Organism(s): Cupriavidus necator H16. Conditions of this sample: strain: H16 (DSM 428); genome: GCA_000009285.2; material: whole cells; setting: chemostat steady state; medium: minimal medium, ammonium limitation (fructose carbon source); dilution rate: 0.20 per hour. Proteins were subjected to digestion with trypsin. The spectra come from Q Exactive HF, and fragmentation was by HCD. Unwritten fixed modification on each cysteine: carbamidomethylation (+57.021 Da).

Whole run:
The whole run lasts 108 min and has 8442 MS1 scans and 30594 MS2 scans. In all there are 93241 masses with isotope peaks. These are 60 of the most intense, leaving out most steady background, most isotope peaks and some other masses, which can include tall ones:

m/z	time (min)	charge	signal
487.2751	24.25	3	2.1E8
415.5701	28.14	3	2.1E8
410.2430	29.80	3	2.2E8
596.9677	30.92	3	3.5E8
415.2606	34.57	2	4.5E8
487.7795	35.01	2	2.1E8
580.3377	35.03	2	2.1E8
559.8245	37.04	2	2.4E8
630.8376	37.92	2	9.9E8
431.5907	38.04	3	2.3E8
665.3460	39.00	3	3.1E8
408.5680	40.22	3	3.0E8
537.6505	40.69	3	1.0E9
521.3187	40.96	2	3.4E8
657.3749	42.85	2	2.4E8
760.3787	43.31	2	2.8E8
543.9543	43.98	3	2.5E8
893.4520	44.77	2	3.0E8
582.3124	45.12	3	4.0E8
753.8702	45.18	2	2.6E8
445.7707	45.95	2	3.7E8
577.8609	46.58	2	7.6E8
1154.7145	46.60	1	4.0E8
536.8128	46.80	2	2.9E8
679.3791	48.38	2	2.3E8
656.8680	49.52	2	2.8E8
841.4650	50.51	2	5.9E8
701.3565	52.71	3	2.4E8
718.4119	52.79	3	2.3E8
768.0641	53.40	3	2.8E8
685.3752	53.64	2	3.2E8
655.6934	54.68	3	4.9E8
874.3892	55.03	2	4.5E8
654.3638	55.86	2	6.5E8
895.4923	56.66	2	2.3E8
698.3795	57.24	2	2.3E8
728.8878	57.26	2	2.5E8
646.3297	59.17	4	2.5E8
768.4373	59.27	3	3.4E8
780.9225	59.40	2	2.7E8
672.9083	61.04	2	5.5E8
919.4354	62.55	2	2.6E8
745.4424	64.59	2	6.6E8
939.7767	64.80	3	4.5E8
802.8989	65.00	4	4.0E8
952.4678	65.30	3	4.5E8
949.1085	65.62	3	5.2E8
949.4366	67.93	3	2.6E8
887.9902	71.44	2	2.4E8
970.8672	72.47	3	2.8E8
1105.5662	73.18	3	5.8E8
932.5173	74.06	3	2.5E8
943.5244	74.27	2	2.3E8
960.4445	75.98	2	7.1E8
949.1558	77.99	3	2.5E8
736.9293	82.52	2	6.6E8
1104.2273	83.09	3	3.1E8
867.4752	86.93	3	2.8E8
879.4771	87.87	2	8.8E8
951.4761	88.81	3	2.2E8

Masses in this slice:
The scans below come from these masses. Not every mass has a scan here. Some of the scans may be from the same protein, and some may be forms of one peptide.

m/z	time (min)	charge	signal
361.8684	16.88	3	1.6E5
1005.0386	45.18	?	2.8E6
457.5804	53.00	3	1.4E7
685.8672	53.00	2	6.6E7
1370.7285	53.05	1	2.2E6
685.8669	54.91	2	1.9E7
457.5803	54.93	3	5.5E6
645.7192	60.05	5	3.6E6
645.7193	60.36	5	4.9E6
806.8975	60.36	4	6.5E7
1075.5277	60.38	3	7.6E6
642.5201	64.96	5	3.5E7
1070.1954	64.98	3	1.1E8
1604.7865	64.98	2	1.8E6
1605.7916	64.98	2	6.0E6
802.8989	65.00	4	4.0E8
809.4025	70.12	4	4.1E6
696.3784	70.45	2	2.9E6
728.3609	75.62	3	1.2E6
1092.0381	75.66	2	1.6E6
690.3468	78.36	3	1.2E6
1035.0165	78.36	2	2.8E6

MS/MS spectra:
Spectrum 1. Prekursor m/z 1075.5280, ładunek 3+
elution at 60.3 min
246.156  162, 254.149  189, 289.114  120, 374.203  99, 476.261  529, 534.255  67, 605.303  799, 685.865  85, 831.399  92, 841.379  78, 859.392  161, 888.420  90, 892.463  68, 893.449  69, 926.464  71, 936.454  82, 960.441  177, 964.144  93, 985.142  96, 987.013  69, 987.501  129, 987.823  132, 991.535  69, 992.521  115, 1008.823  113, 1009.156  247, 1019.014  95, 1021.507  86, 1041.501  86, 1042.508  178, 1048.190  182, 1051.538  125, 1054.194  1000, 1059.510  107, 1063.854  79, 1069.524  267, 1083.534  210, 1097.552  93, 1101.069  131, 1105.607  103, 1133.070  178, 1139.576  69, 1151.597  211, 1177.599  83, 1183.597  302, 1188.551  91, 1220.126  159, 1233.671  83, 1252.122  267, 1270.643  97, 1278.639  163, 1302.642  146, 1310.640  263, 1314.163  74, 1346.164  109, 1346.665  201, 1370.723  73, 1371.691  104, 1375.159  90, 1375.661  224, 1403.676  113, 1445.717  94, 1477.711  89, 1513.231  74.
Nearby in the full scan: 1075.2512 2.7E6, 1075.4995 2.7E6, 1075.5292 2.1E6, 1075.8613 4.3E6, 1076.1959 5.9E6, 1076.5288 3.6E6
Assignment: VTAFDSTHTVESVVM[+15.9949]SFIVNRPADEPGFR
ID confidence: 90%
Source protein: Ribulose bisphosphate carboxylase small subunit, plasmid (cbbS, Q59102)
Annotation:
| m/z | ion |
|---|---|
| 254.15 | b3-H2O |
| 476.26 | y4 |
| 534.26 | b5 |
| 605.30 | y5 |
| 685.87 | y12++ |
| 831.40 | a8 |
| 841.38 | b8-H2O |
| 859.39 | b8 |
| 888.42 | y8 |
| 960.44 | b9 |
| 985.14 | y26+++ |
| 987.01 | y18-CH4SO++ |
| 1008.82 | y27+++ |
| 1009.16 | y27+++ 13C |
| 1019.01 | y18++ |
| 1041.50 | b10-H2O |
| 1042.51 | y28+++ |
| 1051.54 | y19-CH4SO++ |
| 1054.19 | parent-CH4SO+++ |
| 1059.51 | b10 |
| 1069.52 | parent-H2O+++ |
| 1083.53 | y19++ |
| 1101.07 | y20-CH4SO++ |
| 1133.07 | y20++ |
| 1151.60 | y21-CH4SO++ |
| 1183.60 | y21++ |
| 1188.55 | b11 |
| 1220.13 | y22-CH4SO++ |
| 1252.12 | y22++ |
| 1270.64 | y23-CH4SO++ |
| 1302.64 | y23++ |
| 1310.64 | b24++ |
| 1314.16 | y24-CH4SO++ |
| 1346.16 | y24++ |
| 1346.67 | y24++ 13C |
| 1370.72 | y12 |
| 1375.16 | b25++ |
| 1375.66 | b25++ 13C |
| 1403.68 | y25++ |

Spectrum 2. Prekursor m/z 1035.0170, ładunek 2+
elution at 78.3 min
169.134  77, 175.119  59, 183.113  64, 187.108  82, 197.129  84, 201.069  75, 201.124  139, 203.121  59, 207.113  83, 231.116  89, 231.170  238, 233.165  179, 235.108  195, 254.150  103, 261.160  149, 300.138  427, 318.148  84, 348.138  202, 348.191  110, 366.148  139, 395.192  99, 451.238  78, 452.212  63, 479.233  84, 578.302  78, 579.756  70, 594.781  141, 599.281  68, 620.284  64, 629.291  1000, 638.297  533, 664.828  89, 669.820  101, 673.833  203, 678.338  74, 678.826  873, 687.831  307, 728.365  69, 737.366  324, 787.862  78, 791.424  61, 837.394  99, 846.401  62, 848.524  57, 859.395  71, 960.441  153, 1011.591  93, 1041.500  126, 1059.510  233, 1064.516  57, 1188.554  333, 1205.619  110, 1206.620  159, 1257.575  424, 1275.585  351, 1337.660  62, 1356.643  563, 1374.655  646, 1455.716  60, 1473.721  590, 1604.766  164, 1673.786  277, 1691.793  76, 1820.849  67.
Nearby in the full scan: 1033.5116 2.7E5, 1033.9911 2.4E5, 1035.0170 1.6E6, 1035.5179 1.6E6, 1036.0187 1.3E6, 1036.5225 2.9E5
Against scan 1, the neutral mass is about 1155.54 Da lighter. The peaks in common include that scan's b8, b9, b10 and b11.
Assignment: VTAFDSTHTVESVVMSFIV
ID confidence: 99%
Source protein: Ribulose bisphosphate carboxylase small subunit, plasmid (cbbS, Q59102)
Annotation:
| m/z | ion |
|---|---|
| 183.11 | b2-H2O |
| 187.11 | SV internal |
| 201.12 | b2 |
| 203.12 | VM-CO internal |
| 207.11 | SF-CO internal |
| 231.12 | VM internal |
| 231.17 | y2 |
| 233.17 | FI-CO internal |
| 235.11 | SF internal |
| 254.15 | b3-H2O |
| 261.16 | FI internal |
| 300.14 | VMS-H2O internal |
| 318.15 | VMS internal |
| 348.14 | MSF-H2O internal |
| 348.19 | SFI internal |
| 366.15 | MSF internal |
| 479.23 | MSFI internal |
| 578.30 | y5-H2O |
| 594.78 | b11++ |
| 629.29 | b12-H2O++ |
| 638.30 | b12++ |
| 678.83 | b13-H2O++ |
| 687.83 | b13++ |
| 728.37 | b14-H2O++ |
| 737.37 | b14++ |
| 837.39 | b16-H2O++ |
| 846.40 | b16++ |
| 859.40 | b8 |
| 960.44 | b9 |
| 1041.50 | b10-H2O |
| 1059.51 | b10 |
| 1188.55 | b11 |
| 1257.58 | b12-H2O |
| 1275.59 | b12 |
| 1356.64 | b13-H2O |
| 1374.66 | b13 |
| 1455.72 | b14-H2O |
| 1473.72 | b14 |
| 1604.77 | b15 |
| 1673.79 | b16-H2O |
| 1691.79 | b16 |
| 1820.85 | b17-H2O |

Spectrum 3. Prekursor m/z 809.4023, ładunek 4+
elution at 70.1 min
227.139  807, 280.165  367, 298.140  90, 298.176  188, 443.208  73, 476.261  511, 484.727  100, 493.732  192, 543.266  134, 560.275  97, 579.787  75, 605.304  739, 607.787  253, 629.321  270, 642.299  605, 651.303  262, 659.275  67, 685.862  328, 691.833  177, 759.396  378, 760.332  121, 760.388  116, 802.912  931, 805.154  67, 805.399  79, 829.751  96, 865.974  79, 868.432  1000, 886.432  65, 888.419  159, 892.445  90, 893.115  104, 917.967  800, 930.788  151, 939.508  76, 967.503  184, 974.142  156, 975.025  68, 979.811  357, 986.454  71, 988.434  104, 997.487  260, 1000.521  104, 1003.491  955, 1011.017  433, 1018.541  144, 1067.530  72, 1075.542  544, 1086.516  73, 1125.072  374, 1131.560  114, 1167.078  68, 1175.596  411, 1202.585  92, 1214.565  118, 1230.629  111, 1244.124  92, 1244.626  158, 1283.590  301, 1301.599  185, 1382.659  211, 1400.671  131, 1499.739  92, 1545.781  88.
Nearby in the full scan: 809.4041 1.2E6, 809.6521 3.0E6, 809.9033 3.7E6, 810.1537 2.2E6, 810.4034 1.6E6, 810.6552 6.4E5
Relative to scan 1, the neutral mass is about 10.02 Da heavier. Recurring here: that scan's y4, y5, y8 and y12++.
Assignment: [+26.0157]-VTAFDSTHTVESVVMSFIVNRPADEPGFR
ID confidence: 60%
Source protein: Ribulose bisphosphate carboxylase small subunit, plasmid (cbbS, Q59102), if the peptide is right
Annotation:
| m/z | ion |
|---|---|
| 227.14 | b2 |
| 280.17 | b3-H2O |
| 298.18 | b3 |
| 443.21 | b8++ |
| 476.26 | y4 |
| 484.73 | b9-H2O++ |
| 493.73 | b9++ |
| 543.27 | b10++ |
| 560.28 | b5 |
| 579.79 | y10++ |
| 605.30 | y5 |
| 607.79 | b11++ |
| 629.32 | y11++ |
| 642.30 | b12-H2O++ |
| 651.30 | b12++ |
| 685.86 | y12++ |
| 691.83 | b13-H2O++ |
| 759.40 | y13++ |
| 802.91 | y14++ |
| 829.75 | y22+++ |
| 868.43 | y15++ |
| 888.42 | y8 |
| 892.45 | y24+++ |
| 917.97 | y16++ |
| 930.79 | y25+++ |
| 967.50 | y17++ |
| 979.81 | y26+++ |
| 986.45 | b9 |
| 1003.49 | y27+++ |
| 1011.02 | y18++ |
| 1075.54 | y19++ |
| 1125.07 | y20++ |
| 1167.08 | y21-NH3++ |
| 1175.60 | y21++ |
| 1214.57 | b11 |
| 1244.12 | y22++ |
| 1244.63 | y22++ 13C |
| 1283.59 | b12-H2O |
| 1301.60 | b12 |
| 1382.66 | b13-H2O |
| 1400.67 | b13 |
| 1499.74 | b14 |

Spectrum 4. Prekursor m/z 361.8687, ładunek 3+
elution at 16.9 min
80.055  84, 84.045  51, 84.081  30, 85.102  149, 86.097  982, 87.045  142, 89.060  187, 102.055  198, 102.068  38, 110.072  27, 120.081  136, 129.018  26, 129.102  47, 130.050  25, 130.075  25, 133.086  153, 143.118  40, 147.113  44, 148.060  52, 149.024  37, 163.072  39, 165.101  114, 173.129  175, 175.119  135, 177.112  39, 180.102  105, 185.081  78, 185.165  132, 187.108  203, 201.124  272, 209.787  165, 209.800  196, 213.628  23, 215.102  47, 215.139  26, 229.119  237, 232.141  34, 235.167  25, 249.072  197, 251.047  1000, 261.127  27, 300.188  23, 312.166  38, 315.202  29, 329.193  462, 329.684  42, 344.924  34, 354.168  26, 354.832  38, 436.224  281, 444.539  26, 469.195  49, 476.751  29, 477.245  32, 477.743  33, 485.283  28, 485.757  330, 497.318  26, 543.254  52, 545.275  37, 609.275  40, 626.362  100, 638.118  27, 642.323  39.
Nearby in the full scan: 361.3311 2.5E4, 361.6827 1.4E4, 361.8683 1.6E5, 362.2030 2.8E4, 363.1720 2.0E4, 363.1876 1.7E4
Assignment: LVRQEEPGR
ID confidence: 99%
Source protein: Ribulose bisphosphate carboxylase small subunit, plasmid (cbbS, Q59102)
Annotation:
| m/z | ion |
|---|---|
| 84.05 | immonium E-H2O |
| 86.10 | immonium L/I |
| 102.06 | immonium E |
| 165.10 | y3++ |
| 175.12 | y1 |
| 185.17 | a2 |
| 232.14 | y2 |
| 312.17 | y3-NH3 |
| 329.19 | y3 |
| 436.22 | y7++ |
| 476.75 | y8-H2O++ |
| 477.25 | y8-NH3++ |
| 477.74 | y8-NH3++ 13C |
| 485.76 | y8++ |
| 497.32 | b4 |
| 543.25 | RQEE internal |
| 626.36 | b5 |

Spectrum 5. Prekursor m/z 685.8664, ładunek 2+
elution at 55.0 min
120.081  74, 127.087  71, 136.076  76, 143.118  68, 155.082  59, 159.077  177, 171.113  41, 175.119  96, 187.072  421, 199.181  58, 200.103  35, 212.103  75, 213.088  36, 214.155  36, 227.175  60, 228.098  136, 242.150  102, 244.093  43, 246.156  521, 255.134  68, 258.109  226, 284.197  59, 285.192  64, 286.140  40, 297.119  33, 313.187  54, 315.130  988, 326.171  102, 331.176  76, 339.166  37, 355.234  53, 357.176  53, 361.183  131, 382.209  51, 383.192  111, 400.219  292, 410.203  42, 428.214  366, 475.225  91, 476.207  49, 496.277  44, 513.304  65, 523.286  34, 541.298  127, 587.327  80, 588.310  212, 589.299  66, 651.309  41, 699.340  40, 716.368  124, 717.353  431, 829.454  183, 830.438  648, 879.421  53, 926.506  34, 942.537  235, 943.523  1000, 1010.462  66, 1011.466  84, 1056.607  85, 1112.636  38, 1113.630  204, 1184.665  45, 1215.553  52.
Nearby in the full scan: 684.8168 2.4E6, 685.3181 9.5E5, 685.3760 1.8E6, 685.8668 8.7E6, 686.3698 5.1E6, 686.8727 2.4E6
Assignment: DAAGILLEINN[+0.9840]AR
ID confidence: 99%
Source protein: Ribulose bisphosphate carboxylase small subunit, plasmid (cbbS, Q59102)
Annotation:
| m/z | ion |
|---|---|
| 143.12 | GI-CO internal |
| 159.08 | a2 |
| 171.11 | GI internal |
| 175.12 | y1 |
| 187.07 | b2 |
| 199.18 | IL-CO internal |
| 200.10 | AAG internal |
| 227.18 | IL internal |
| 242.15 | AGI internal |
| 246.16 | y2 |
| 258.11 | b3 |
| 284.20 | GIL internal |
| 297.12 | b4-H2O |
| 313.19 | AAGI internal |
| 315.13 | b4 |
| 339.17 | EIN-H2O internal |
| 355.23 | AGIL internal |
| 357.18 | EIN internal |
| 361.18 | y3 |
| 400.22 | a5 |
| 410.20 | b5-H2O |
| 428.21 | b5 |
| 475.23 | y4 |
| 513.30 | a6 |
| 523.29 | b6-H2O |
| 541.30 | b6 |
| 588.31 | y5 |
| 699.34 | y6-H2O |
| 717.35 | y6 |
| 830.44 | y7 |
| 943.52 | y8 |
| 1056.61 | y9 |
| 1113.63 | y10 |
| 1184.67 | y11 |

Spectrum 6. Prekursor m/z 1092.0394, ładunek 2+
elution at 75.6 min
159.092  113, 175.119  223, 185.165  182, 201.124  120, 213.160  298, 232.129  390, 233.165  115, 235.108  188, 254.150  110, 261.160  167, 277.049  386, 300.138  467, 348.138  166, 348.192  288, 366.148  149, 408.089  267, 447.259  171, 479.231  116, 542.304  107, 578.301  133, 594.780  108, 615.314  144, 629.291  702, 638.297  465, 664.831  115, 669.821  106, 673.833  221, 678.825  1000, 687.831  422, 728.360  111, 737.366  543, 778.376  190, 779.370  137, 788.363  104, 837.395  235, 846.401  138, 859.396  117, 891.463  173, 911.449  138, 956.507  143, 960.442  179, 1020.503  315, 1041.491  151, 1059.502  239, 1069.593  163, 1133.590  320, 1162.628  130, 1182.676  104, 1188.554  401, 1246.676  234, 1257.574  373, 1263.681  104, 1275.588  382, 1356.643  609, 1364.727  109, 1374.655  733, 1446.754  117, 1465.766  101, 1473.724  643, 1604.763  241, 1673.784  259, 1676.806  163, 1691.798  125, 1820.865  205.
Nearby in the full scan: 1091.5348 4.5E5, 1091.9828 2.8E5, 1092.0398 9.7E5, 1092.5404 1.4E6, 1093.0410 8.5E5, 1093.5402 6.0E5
Relative to scan 2, this peptide measures about 114.04 Da heavier. Shared peaks include scan 2's b12++, b13, b13++, b14, b14++, b15, b16 and b16++.
Assignment: VTAFDSTHTVESVVMSFIVN
ID confidence: 99%
Source protein: Ribulose bisphosphate carboxylase small subunit, plasmid (cbbS, Q59102)
Annotation:
| m/z | ion |
|---|---|
| 185.17 | IV-CO internal |
| 201.12 | b2 |
| 213.16 | IV internal |
| 232.13 | y2 |
| 233.17 | FI-CO internal |
| 235.11 | SF internal |
| 254.15 | b3-H2O |
| 261.16 | FI internal |
| 348.14 | MSF-H2O internal |
| 348.19 | SFI internal |
| 366.15 | MSF internal |
| 447.26 | SFIV internal |
| 479.23 | MSFI internal |
| 594.78 | b11++ |
| 629.29 | b12-H2O++ |
| 638.30 | b12++ |
| 678.83 | b13-H2O++ |
| 687.83 | b13++ |
| 728.36 | b14-H2O++ |
| 737.37 | b14++ |
| 837.40 | b16-H2O++ |
| 846.40 | b16++ |
| 859.40 | b8 |
| 891.46 | y8-NH3 |
| 960.44 | b9 |
| 1059.50 | b10 |
| 1188.55 | b11 |
| 1257.57 | b12-H2O |
| 1275.59 | b12 |
| 1356.64 | b13-H2O |
| 1374.66 | b13 |
| 1473.72 | b14 |
| 1604.76 | b15 |
| 1673.78 | b16-H2O |
| 1691.80 | b16 |
| 1820.87 | b17-H2O |

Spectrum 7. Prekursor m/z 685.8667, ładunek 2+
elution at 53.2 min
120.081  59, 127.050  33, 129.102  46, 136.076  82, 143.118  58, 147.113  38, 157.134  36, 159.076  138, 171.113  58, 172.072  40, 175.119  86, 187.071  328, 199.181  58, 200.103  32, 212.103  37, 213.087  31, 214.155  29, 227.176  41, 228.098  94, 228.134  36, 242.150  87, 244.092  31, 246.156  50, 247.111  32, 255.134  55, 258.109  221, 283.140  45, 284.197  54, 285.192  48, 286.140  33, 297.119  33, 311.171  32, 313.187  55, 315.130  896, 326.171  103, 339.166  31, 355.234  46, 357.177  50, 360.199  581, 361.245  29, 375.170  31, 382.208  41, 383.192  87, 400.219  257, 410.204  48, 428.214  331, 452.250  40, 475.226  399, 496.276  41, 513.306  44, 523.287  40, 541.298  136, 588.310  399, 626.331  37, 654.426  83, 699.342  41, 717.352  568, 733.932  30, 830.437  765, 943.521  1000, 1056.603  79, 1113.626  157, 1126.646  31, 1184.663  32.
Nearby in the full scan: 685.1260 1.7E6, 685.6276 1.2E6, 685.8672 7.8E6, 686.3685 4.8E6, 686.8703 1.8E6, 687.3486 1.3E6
The same precursor as scan 5, but 2 min earlier. A modification may sit on another residue here, which would move the fragments between the two sites. Shared peaks include scan 5's y4, y5, y6, y7, y8, y9, y10 and y11.
Assignment: DAAGILLEIN[+0.9840]NAR
ID confidence: 98%
Source protein: Ribulose bisphosphate carboxylase small subunit, plasmid (cbbS, Q59102)
Annotation:
| m/z | ion |
|---|---|
| 143.12 | GI-CO internal |
| 159.08 | a2 |
| 171.11 | GI internal |
| 175.12 | y1 |
| 187.07 | b2 |
| 199.18 | IL-CO internal |
| 200.10 | AAG internal |
| 227.18 | IL internal |
| 242.15 | AGI internal |
| 246.16 | y2 |
| 258.11 | b3 |
| 284.20 | GIL internal |
| 297.12 | b4-H2O |
| 313.19 | AAGI internal |
| 315.13 | b4 |
| 355.23 | AGIL internal |
| 360.20 | y3 |
| 400.22 | a5 |
| 410.20 | b5-H2O |
| 428.21 | b5 |
| 475.23 | y4 |
| 513.31 | a6 |
| 523.29 | b6-H2O |
| 541.30 | b6 |
| 588.31 | y5 |
| 699.34 | y6-H2O |
| 717.35 | y6 |
| 830.44 | y7 |
| 943.52 | y8 |
| 1056.60 | y9 |
| 1113.63 | y10 |
| 1184.66 | y11 |

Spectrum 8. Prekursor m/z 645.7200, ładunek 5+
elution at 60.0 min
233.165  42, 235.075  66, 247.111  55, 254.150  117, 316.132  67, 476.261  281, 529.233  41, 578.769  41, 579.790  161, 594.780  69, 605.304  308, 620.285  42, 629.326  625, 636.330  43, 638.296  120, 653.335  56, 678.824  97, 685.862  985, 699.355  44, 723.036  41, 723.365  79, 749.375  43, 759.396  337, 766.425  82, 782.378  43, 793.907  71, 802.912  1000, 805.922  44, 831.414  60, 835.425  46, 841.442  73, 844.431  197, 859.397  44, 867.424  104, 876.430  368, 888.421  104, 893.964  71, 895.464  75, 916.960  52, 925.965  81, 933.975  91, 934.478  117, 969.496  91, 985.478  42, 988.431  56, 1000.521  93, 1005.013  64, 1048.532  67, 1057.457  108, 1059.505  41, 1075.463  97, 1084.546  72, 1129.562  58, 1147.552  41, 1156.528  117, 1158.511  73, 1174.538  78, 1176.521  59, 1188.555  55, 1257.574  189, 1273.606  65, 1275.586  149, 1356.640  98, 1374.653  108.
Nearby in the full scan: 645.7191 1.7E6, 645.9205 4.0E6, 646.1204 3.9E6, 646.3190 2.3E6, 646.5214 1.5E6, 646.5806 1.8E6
The same neutral mass as scan 1, at another charge and at about the same time. Shared peaks include scan 1's b8, b10, b11, y4, y5, y8 and y12++.
Assignment: VTAFDSTHTVESVVM[+15.9949]SFIVNRPADEPGFR
ID confidence: 99%
Source protein: Ribulose bisphosphate carboxylase small subunit, plasmid (cbbS, Q59102)
Annotation:
| m/z | ion |
|---|---|
| 235.08 | M[+15.9949]S internal |
| 247.11 | VM[+15.9949] internal |
| 254.15 | b3-H2O |
| 476.26 | y4 |
| 579.79 | y10++ |
| 594.78 | b11++ |
| 605.30 | y5 |
| 629.33 | y11++ |
| 638.30 | b12++ |
| 678.82 | b13-H2O++ |
| 685.86 | y12++ |
| 759.40 | y13++ |
| 793.91 | y14-H2O++ |
| 802.91 | y14++ |
| 844.43 | y15-CH4SO++ |
| 859.40 | b8 |
| 867.42 | y15-H2O++ |
| 876.43 | y15++ |
| 888.42 | y8 |
| 893.96 | y16-CH4SO++ |
| 916.96 | y16-H2O++ |
| 925.97 | y16++ |
| 1059.51 | b10 |
| 1188.56 | b11 |
| 1257.57 | b12-H2O |
| 1275.59 | b12 |
| 1356.64 | b13-H2O |
| 1374.65 | b13 |

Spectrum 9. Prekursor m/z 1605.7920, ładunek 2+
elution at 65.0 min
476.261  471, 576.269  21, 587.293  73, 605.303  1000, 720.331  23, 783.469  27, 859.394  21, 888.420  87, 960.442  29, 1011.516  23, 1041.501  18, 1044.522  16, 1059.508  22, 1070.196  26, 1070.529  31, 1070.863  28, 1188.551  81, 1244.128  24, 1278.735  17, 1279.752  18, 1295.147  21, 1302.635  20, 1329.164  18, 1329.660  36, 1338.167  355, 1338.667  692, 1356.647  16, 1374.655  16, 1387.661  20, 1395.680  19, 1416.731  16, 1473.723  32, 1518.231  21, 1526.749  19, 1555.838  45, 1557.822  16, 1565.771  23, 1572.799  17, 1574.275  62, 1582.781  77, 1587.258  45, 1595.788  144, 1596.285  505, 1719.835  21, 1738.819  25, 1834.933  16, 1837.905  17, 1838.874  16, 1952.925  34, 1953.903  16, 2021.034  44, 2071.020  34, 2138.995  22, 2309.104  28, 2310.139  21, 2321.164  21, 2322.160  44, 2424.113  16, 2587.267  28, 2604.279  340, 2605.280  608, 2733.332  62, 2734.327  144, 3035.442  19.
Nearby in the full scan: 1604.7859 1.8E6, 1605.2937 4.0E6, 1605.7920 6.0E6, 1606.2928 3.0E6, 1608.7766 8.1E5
Assignment: VTAFDSTHTVESVVMSFIVNRPADEPGFR with an M+2 precursor
ID confidence: 99%
Source protein: Ribulose bisphosphate carboxylase small subunit, plasmid (cbbS, Q59102)
Annotation:
| m/z | ion |
|---|---|
| 476.26 | y4 |
| 587.29 | y5-H2O |
| 605.30 | y5 |
| 720.33 | y6 |
| 859.39 | b8 |
| 888.42 | y8 |
| 960.44 | b9 |
| 1041.50 | b10-H2O |
| 1044.52 | y9 |
| 1059.51 | b10 |
| 1188.55 | b11 |
| 1244.13 | y22++ |
| 1302.64 | b24++ |
| 1329.16 | y24-H2O++ |
| 1329.66 | y24-NH3++ |
| 1338.17 | y24++ |
| 1338.67 | y24++ 13C |
| 1356.65 | b13-H2O |
| 1374.66 | b13 |
| 1395.68 | y25++ |
| 1473.72 | b14 |
| 1595.79 | parent-H2O++ |
| 1596.29 | parent-NH3++ |
| 1834.93 | y16 |
| 1838.87 | b17 |
| 2021.03 | y18 |
| 2321.16 | b21 |
| 2322.16 | b21 13C |
| 2587.27 | b24-NH3 |
| 2604.28 | b24 |
| 2605.28 | b24 13C |
| 2733.33 | b25 |
| 2734.33 | b25 13C |

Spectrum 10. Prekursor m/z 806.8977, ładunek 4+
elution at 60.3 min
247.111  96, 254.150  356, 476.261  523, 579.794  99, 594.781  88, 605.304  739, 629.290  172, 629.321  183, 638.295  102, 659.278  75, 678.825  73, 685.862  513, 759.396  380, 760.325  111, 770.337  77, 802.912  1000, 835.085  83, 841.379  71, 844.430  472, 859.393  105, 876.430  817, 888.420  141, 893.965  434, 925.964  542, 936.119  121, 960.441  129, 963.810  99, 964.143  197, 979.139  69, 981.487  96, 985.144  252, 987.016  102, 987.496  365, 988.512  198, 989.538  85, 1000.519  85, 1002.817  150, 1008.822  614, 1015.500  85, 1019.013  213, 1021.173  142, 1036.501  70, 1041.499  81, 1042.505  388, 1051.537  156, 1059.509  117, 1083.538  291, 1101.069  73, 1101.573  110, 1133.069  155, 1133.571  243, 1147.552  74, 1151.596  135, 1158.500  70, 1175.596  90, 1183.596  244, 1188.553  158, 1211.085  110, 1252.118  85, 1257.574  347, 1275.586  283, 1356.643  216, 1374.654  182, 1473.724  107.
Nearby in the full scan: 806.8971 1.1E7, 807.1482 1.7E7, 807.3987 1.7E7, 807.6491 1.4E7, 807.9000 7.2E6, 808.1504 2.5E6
The same neutral mass as scan 1, at another charge and at about the same time. Recurring here: that scan's y18++, y19++, y20++, y21++, y22++, y26+++, y27+++ and y28+++.
Assignment: VTAFDSTHTVESVVM[+15.9949]SFIVNRPADEPGFR
ID confidence: 99%
Source protein: Ribulose bisphosphate carboxylase small subunit, plasmid (cbbS, Q59102)
Annotation:
| m/z | ion |
|---|---|
| 247.11 | VM[+15.9949] internal |
| 254.15 | b3-H2O |
| 476.26 | y4 |
| 594.78 | b11++ |
| 605.30 | y5 |
| 629.29 | b12-H2O++ |
| 629.32 | y11++ |
| 638.30 | b12++ |
| 678.83 | b13-H2O++ |
| 685.86 | y12++ |
| 759.40 | y13++ |
| 802.91 | y14++ |
| 835.09 | y22+++ |
| 841.38 | b8-H2O |
| 844.43 | y15-CH4SO++ |
| 859.39 | b8 |
| 876.43 | y15++ |
| 888.42 | y8 |
| 893.97 | y16-CH4SO++ |
| 925.96 | y16++ |
| 936.12 | y25+++ |
| 960.44 | b9 |
| 985.14 | y26+++ |
| 987.02 | y18-CH4SO++ |
| 1008.82 | y27+++ |
| 1019.01 | y18++ |
| 1041.50 | b10-H2O |
| 1042.51 | y28+++ |
| 1051.54 | y19-CH4SO++ |
| 1059.51 | b10 |
| 1083.54 | y19++ |
| 1101.07 | y20-CH4SO++ |
| 1101.57 | y20-CH4SO++ 13C |
| 1133.07 | y20++ |
| 1133.57 | y20++ 13C |
| 1151.60 | y21-CH4SO++ |
| 1183.60 | y21++ |
| 1188.55 | b11 |
| 1252.12 | y22++ |
| 1257.57 | b12-H2O |
| 1275.59 | b12 |
| 1356.64 | b13-H2O |
| 1374.65 | b13 |
| 1473.72 | b14 |

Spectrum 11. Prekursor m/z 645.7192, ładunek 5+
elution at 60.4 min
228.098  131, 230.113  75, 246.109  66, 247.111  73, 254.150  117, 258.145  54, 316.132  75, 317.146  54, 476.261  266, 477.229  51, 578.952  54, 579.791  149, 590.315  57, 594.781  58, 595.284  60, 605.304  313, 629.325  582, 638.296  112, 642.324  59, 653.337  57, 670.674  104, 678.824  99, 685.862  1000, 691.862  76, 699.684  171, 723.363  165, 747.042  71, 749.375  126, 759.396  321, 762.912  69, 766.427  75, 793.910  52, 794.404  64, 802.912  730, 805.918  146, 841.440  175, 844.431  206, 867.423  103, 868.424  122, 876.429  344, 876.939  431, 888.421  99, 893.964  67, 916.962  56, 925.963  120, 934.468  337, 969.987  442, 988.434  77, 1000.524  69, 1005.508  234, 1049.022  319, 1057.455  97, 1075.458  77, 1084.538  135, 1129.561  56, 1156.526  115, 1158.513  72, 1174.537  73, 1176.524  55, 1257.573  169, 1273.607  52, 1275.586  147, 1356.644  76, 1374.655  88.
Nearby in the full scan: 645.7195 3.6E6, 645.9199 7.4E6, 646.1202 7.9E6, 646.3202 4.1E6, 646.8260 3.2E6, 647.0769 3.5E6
Same neutral mass as scan 10, at another charge and at about the same time. Recurring here: scan 10's y5, y8, y11++, y12++, y13++, y14++, y15++ and y16++.
Assignment: VTAFDSTHTVESVVM[+15.9949]SFIVNRPADEPGFR
ID confidence: 90%
Source protein: Ribulose bisphosphate carboxylase small subunit, plasmid (cbbS, Q59102)
Annotation:
| m/z | ion |
|---|---|
| 247.11 | VM[+15.9949] internal |
| 254.15 | b3-H2O |
| 476.26 | y4 |
| 579.79 | y10++ |
| 594.78 | b11++ |
| 595.28 | b11++ 13C |
| 605.30 | y5 |
| 629.33 | y11++ |
| 638.30 | b12++ |
| 678.82 | b13-H2O++ |
| 685.86 | y12++ |
| 759.40 | y13++ |
| 793.91 | y14-H2O++ |
| 794.40 | y14-NH3++ |
| 802.91 | y14++ |
| 844.43 | y15-CH4SO++ |
| 867.42 | y15-H2O++ |
| 876.43 | y15++ |
| 876.94 | y15++ 13C |
| 888.42 | y8 |
| 893.96 | y16-CH4SO++ |
| 916.96 | y16-H2O++ |
| 925.96 | y16++ |
| 1257.57 | b12-H2O |
| 1275.59 | b12 |
| 1356.64 | b13-H2O |
| 1374.66 | b13 |

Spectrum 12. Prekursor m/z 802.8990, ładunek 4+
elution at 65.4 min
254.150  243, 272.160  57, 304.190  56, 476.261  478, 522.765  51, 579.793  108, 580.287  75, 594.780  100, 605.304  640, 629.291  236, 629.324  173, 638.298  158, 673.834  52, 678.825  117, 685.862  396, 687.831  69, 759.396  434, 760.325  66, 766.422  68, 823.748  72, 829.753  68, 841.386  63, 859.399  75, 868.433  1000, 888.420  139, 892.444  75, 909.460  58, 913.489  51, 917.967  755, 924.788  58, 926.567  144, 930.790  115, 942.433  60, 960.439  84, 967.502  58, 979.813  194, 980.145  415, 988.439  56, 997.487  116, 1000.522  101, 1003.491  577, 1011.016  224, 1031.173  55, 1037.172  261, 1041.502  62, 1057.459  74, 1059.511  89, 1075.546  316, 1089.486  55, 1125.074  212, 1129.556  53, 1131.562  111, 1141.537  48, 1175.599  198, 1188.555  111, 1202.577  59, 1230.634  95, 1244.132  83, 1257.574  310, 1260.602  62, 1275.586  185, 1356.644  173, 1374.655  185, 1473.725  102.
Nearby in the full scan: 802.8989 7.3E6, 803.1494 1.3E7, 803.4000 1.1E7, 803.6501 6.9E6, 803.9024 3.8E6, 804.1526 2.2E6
Against scan 11, this peptide measures about 15.99 Da lighter. The peaks in common include that scan's b12++, b13, y4, y5, y8, y11++, y12++ and y13++. Shifted by that mass, divided by the ion's charge: scan 11's y15++ to 868.43, y16++ to 917.97.
Assignment: VTAFDSTHTVESVVMSFIVNRPADEPGFR
ID confidence: 99%
Source protein: Ribulose bisphosphate carboxylase small subunit, plasmid (cbbS, Q59102)
Annotation:
| m/z | ion |
|---|---|
| 254.15 | b3-H2O |
| 272.16 | b3 |
| 476.26 | y4 |
| 522.77 | y9++ |
| 594.78 | b11++ |
| 605.30 | y5 |
| 629.29 | b12-H2O++ |
| 629.32 | y11++ |
| 638.30 | b12++ |
| 678.83 | b13-H2O++ |
| 685.86 | y12++ |
| 687.83 | b13++ |
| 759.40 | y13++ |
| 829.75 | y22+++ |
| 841.39 | b8-H2O |
| 859.40 | b8 |
| 868.43 | y15++ |
| 888.42 | y8 |
| 892.44 | y24+++ |
| 909.46 | y16-NH3++ |
| 917.97 | y16++ |
| 930.79 | y25+++ |
| 942.43 | b9-H2O |
| 960.44 | b9 |
| 967.50 | y17++ |
| 979.81 | y26+++ |
| 980.15 | y26+++ 13C |
| 1003.49 | y27+++ |
| 1011.02 | y18++ |
| 1037.17 | y28+++ |
| 1041.50 | b10-H2O |
| 1059.51 | b10 |
| 1075.55 | y19++ |
| 1125.07 | y20++ |
| 1141.54 | y10-NH3 |
| 1175.60 | y21++ |
| 1188.56 | b11 |
| 1244.13 | y22++ |
| 1257.57 | b12-H2O |
| 1275.59 | b12 |
| 1356.64 | b13-H2O |
| 1374.66 | b13 |
| 1473.73 | b14 |

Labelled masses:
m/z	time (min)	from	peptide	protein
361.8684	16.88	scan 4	LVRQEEPGR	cbbS
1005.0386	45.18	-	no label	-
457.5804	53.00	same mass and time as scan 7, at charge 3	DAAGILLEIN[+0.9840]NAR	cbbS
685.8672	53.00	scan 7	DAAGILLEIN[+0.9840]NAR	cbbS
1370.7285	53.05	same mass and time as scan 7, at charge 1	DAAGILLEIN[+0.9840]NAR	cbbS
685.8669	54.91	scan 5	DAAGILLEINN[+0.9840]AR	cbbS
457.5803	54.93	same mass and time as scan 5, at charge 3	DAAGILLEINN[+0.9840]AR	cbbS
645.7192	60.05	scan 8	VTAFDSTHTVESVVM[+15.9949]SFIVNRPADEPGFR	cbbS
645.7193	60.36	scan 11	VTAFDSTHTVESVVM[+15.9949]SFIVNRPADEPGFR	cbbS
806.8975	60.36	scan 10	VTAFDSTHTVESVVM[+15.9949]SFIVNRPADEPGFR	cbbS
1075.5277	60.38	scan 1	VTAFDSTHTVESVVM[+15.9949]SFIVNRPADEPGFR	cbbS
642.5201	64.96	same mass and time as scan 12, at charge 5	VTAFDSTHTVESVVMSFIVNRPADEPGFR	cbbS
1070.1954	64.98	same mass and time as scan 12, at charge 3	VTAFDSTHTVESVVMSFIVNRPADEPGFR	cbbS
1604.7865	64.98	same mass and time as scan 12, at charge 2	VTAFDSTHTVESVVMSFIVNRPADEPGFR	cbbS
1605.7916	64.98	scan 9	VTAFDSTHTVESVVMSFIVNRPADEPGFR with an M+2 precursor	cbbS
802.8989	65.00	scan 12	VTAFDSTHTVESVVMSFIVNRPADEPGFR	cbbS
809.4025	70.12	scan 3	[+26.0157]-VTAFDSTHTVESVVMSFIVNRPADEPGFR (uncertain)	cbbS, if the peptide is right
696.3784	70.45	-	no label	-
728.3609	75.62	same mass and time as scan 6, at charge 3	VTAFDSTHTVESVVMSFIVN	cbbS
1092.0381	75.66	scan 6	VTAFDSTHTVESVVMSFIVN	cbbS
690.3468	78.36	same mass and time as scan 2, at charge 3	VTAFDSTHTVESVVMSFIV	cbbS
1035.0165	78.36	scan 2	VTAFDSTHTVESVVMSFIV	cbbS

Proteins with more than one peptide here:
- Scans 1, 2, 4, 5, 6, 7, 8, 9, 10, 11 and 12: 5 peptides of Ribulose bisphosphate carboxylase small subunit, plasmid (cbbS, Q59102). These scans cover residues 60-72 and 82-119 of its 139 residues. Scan 3 may belong here too.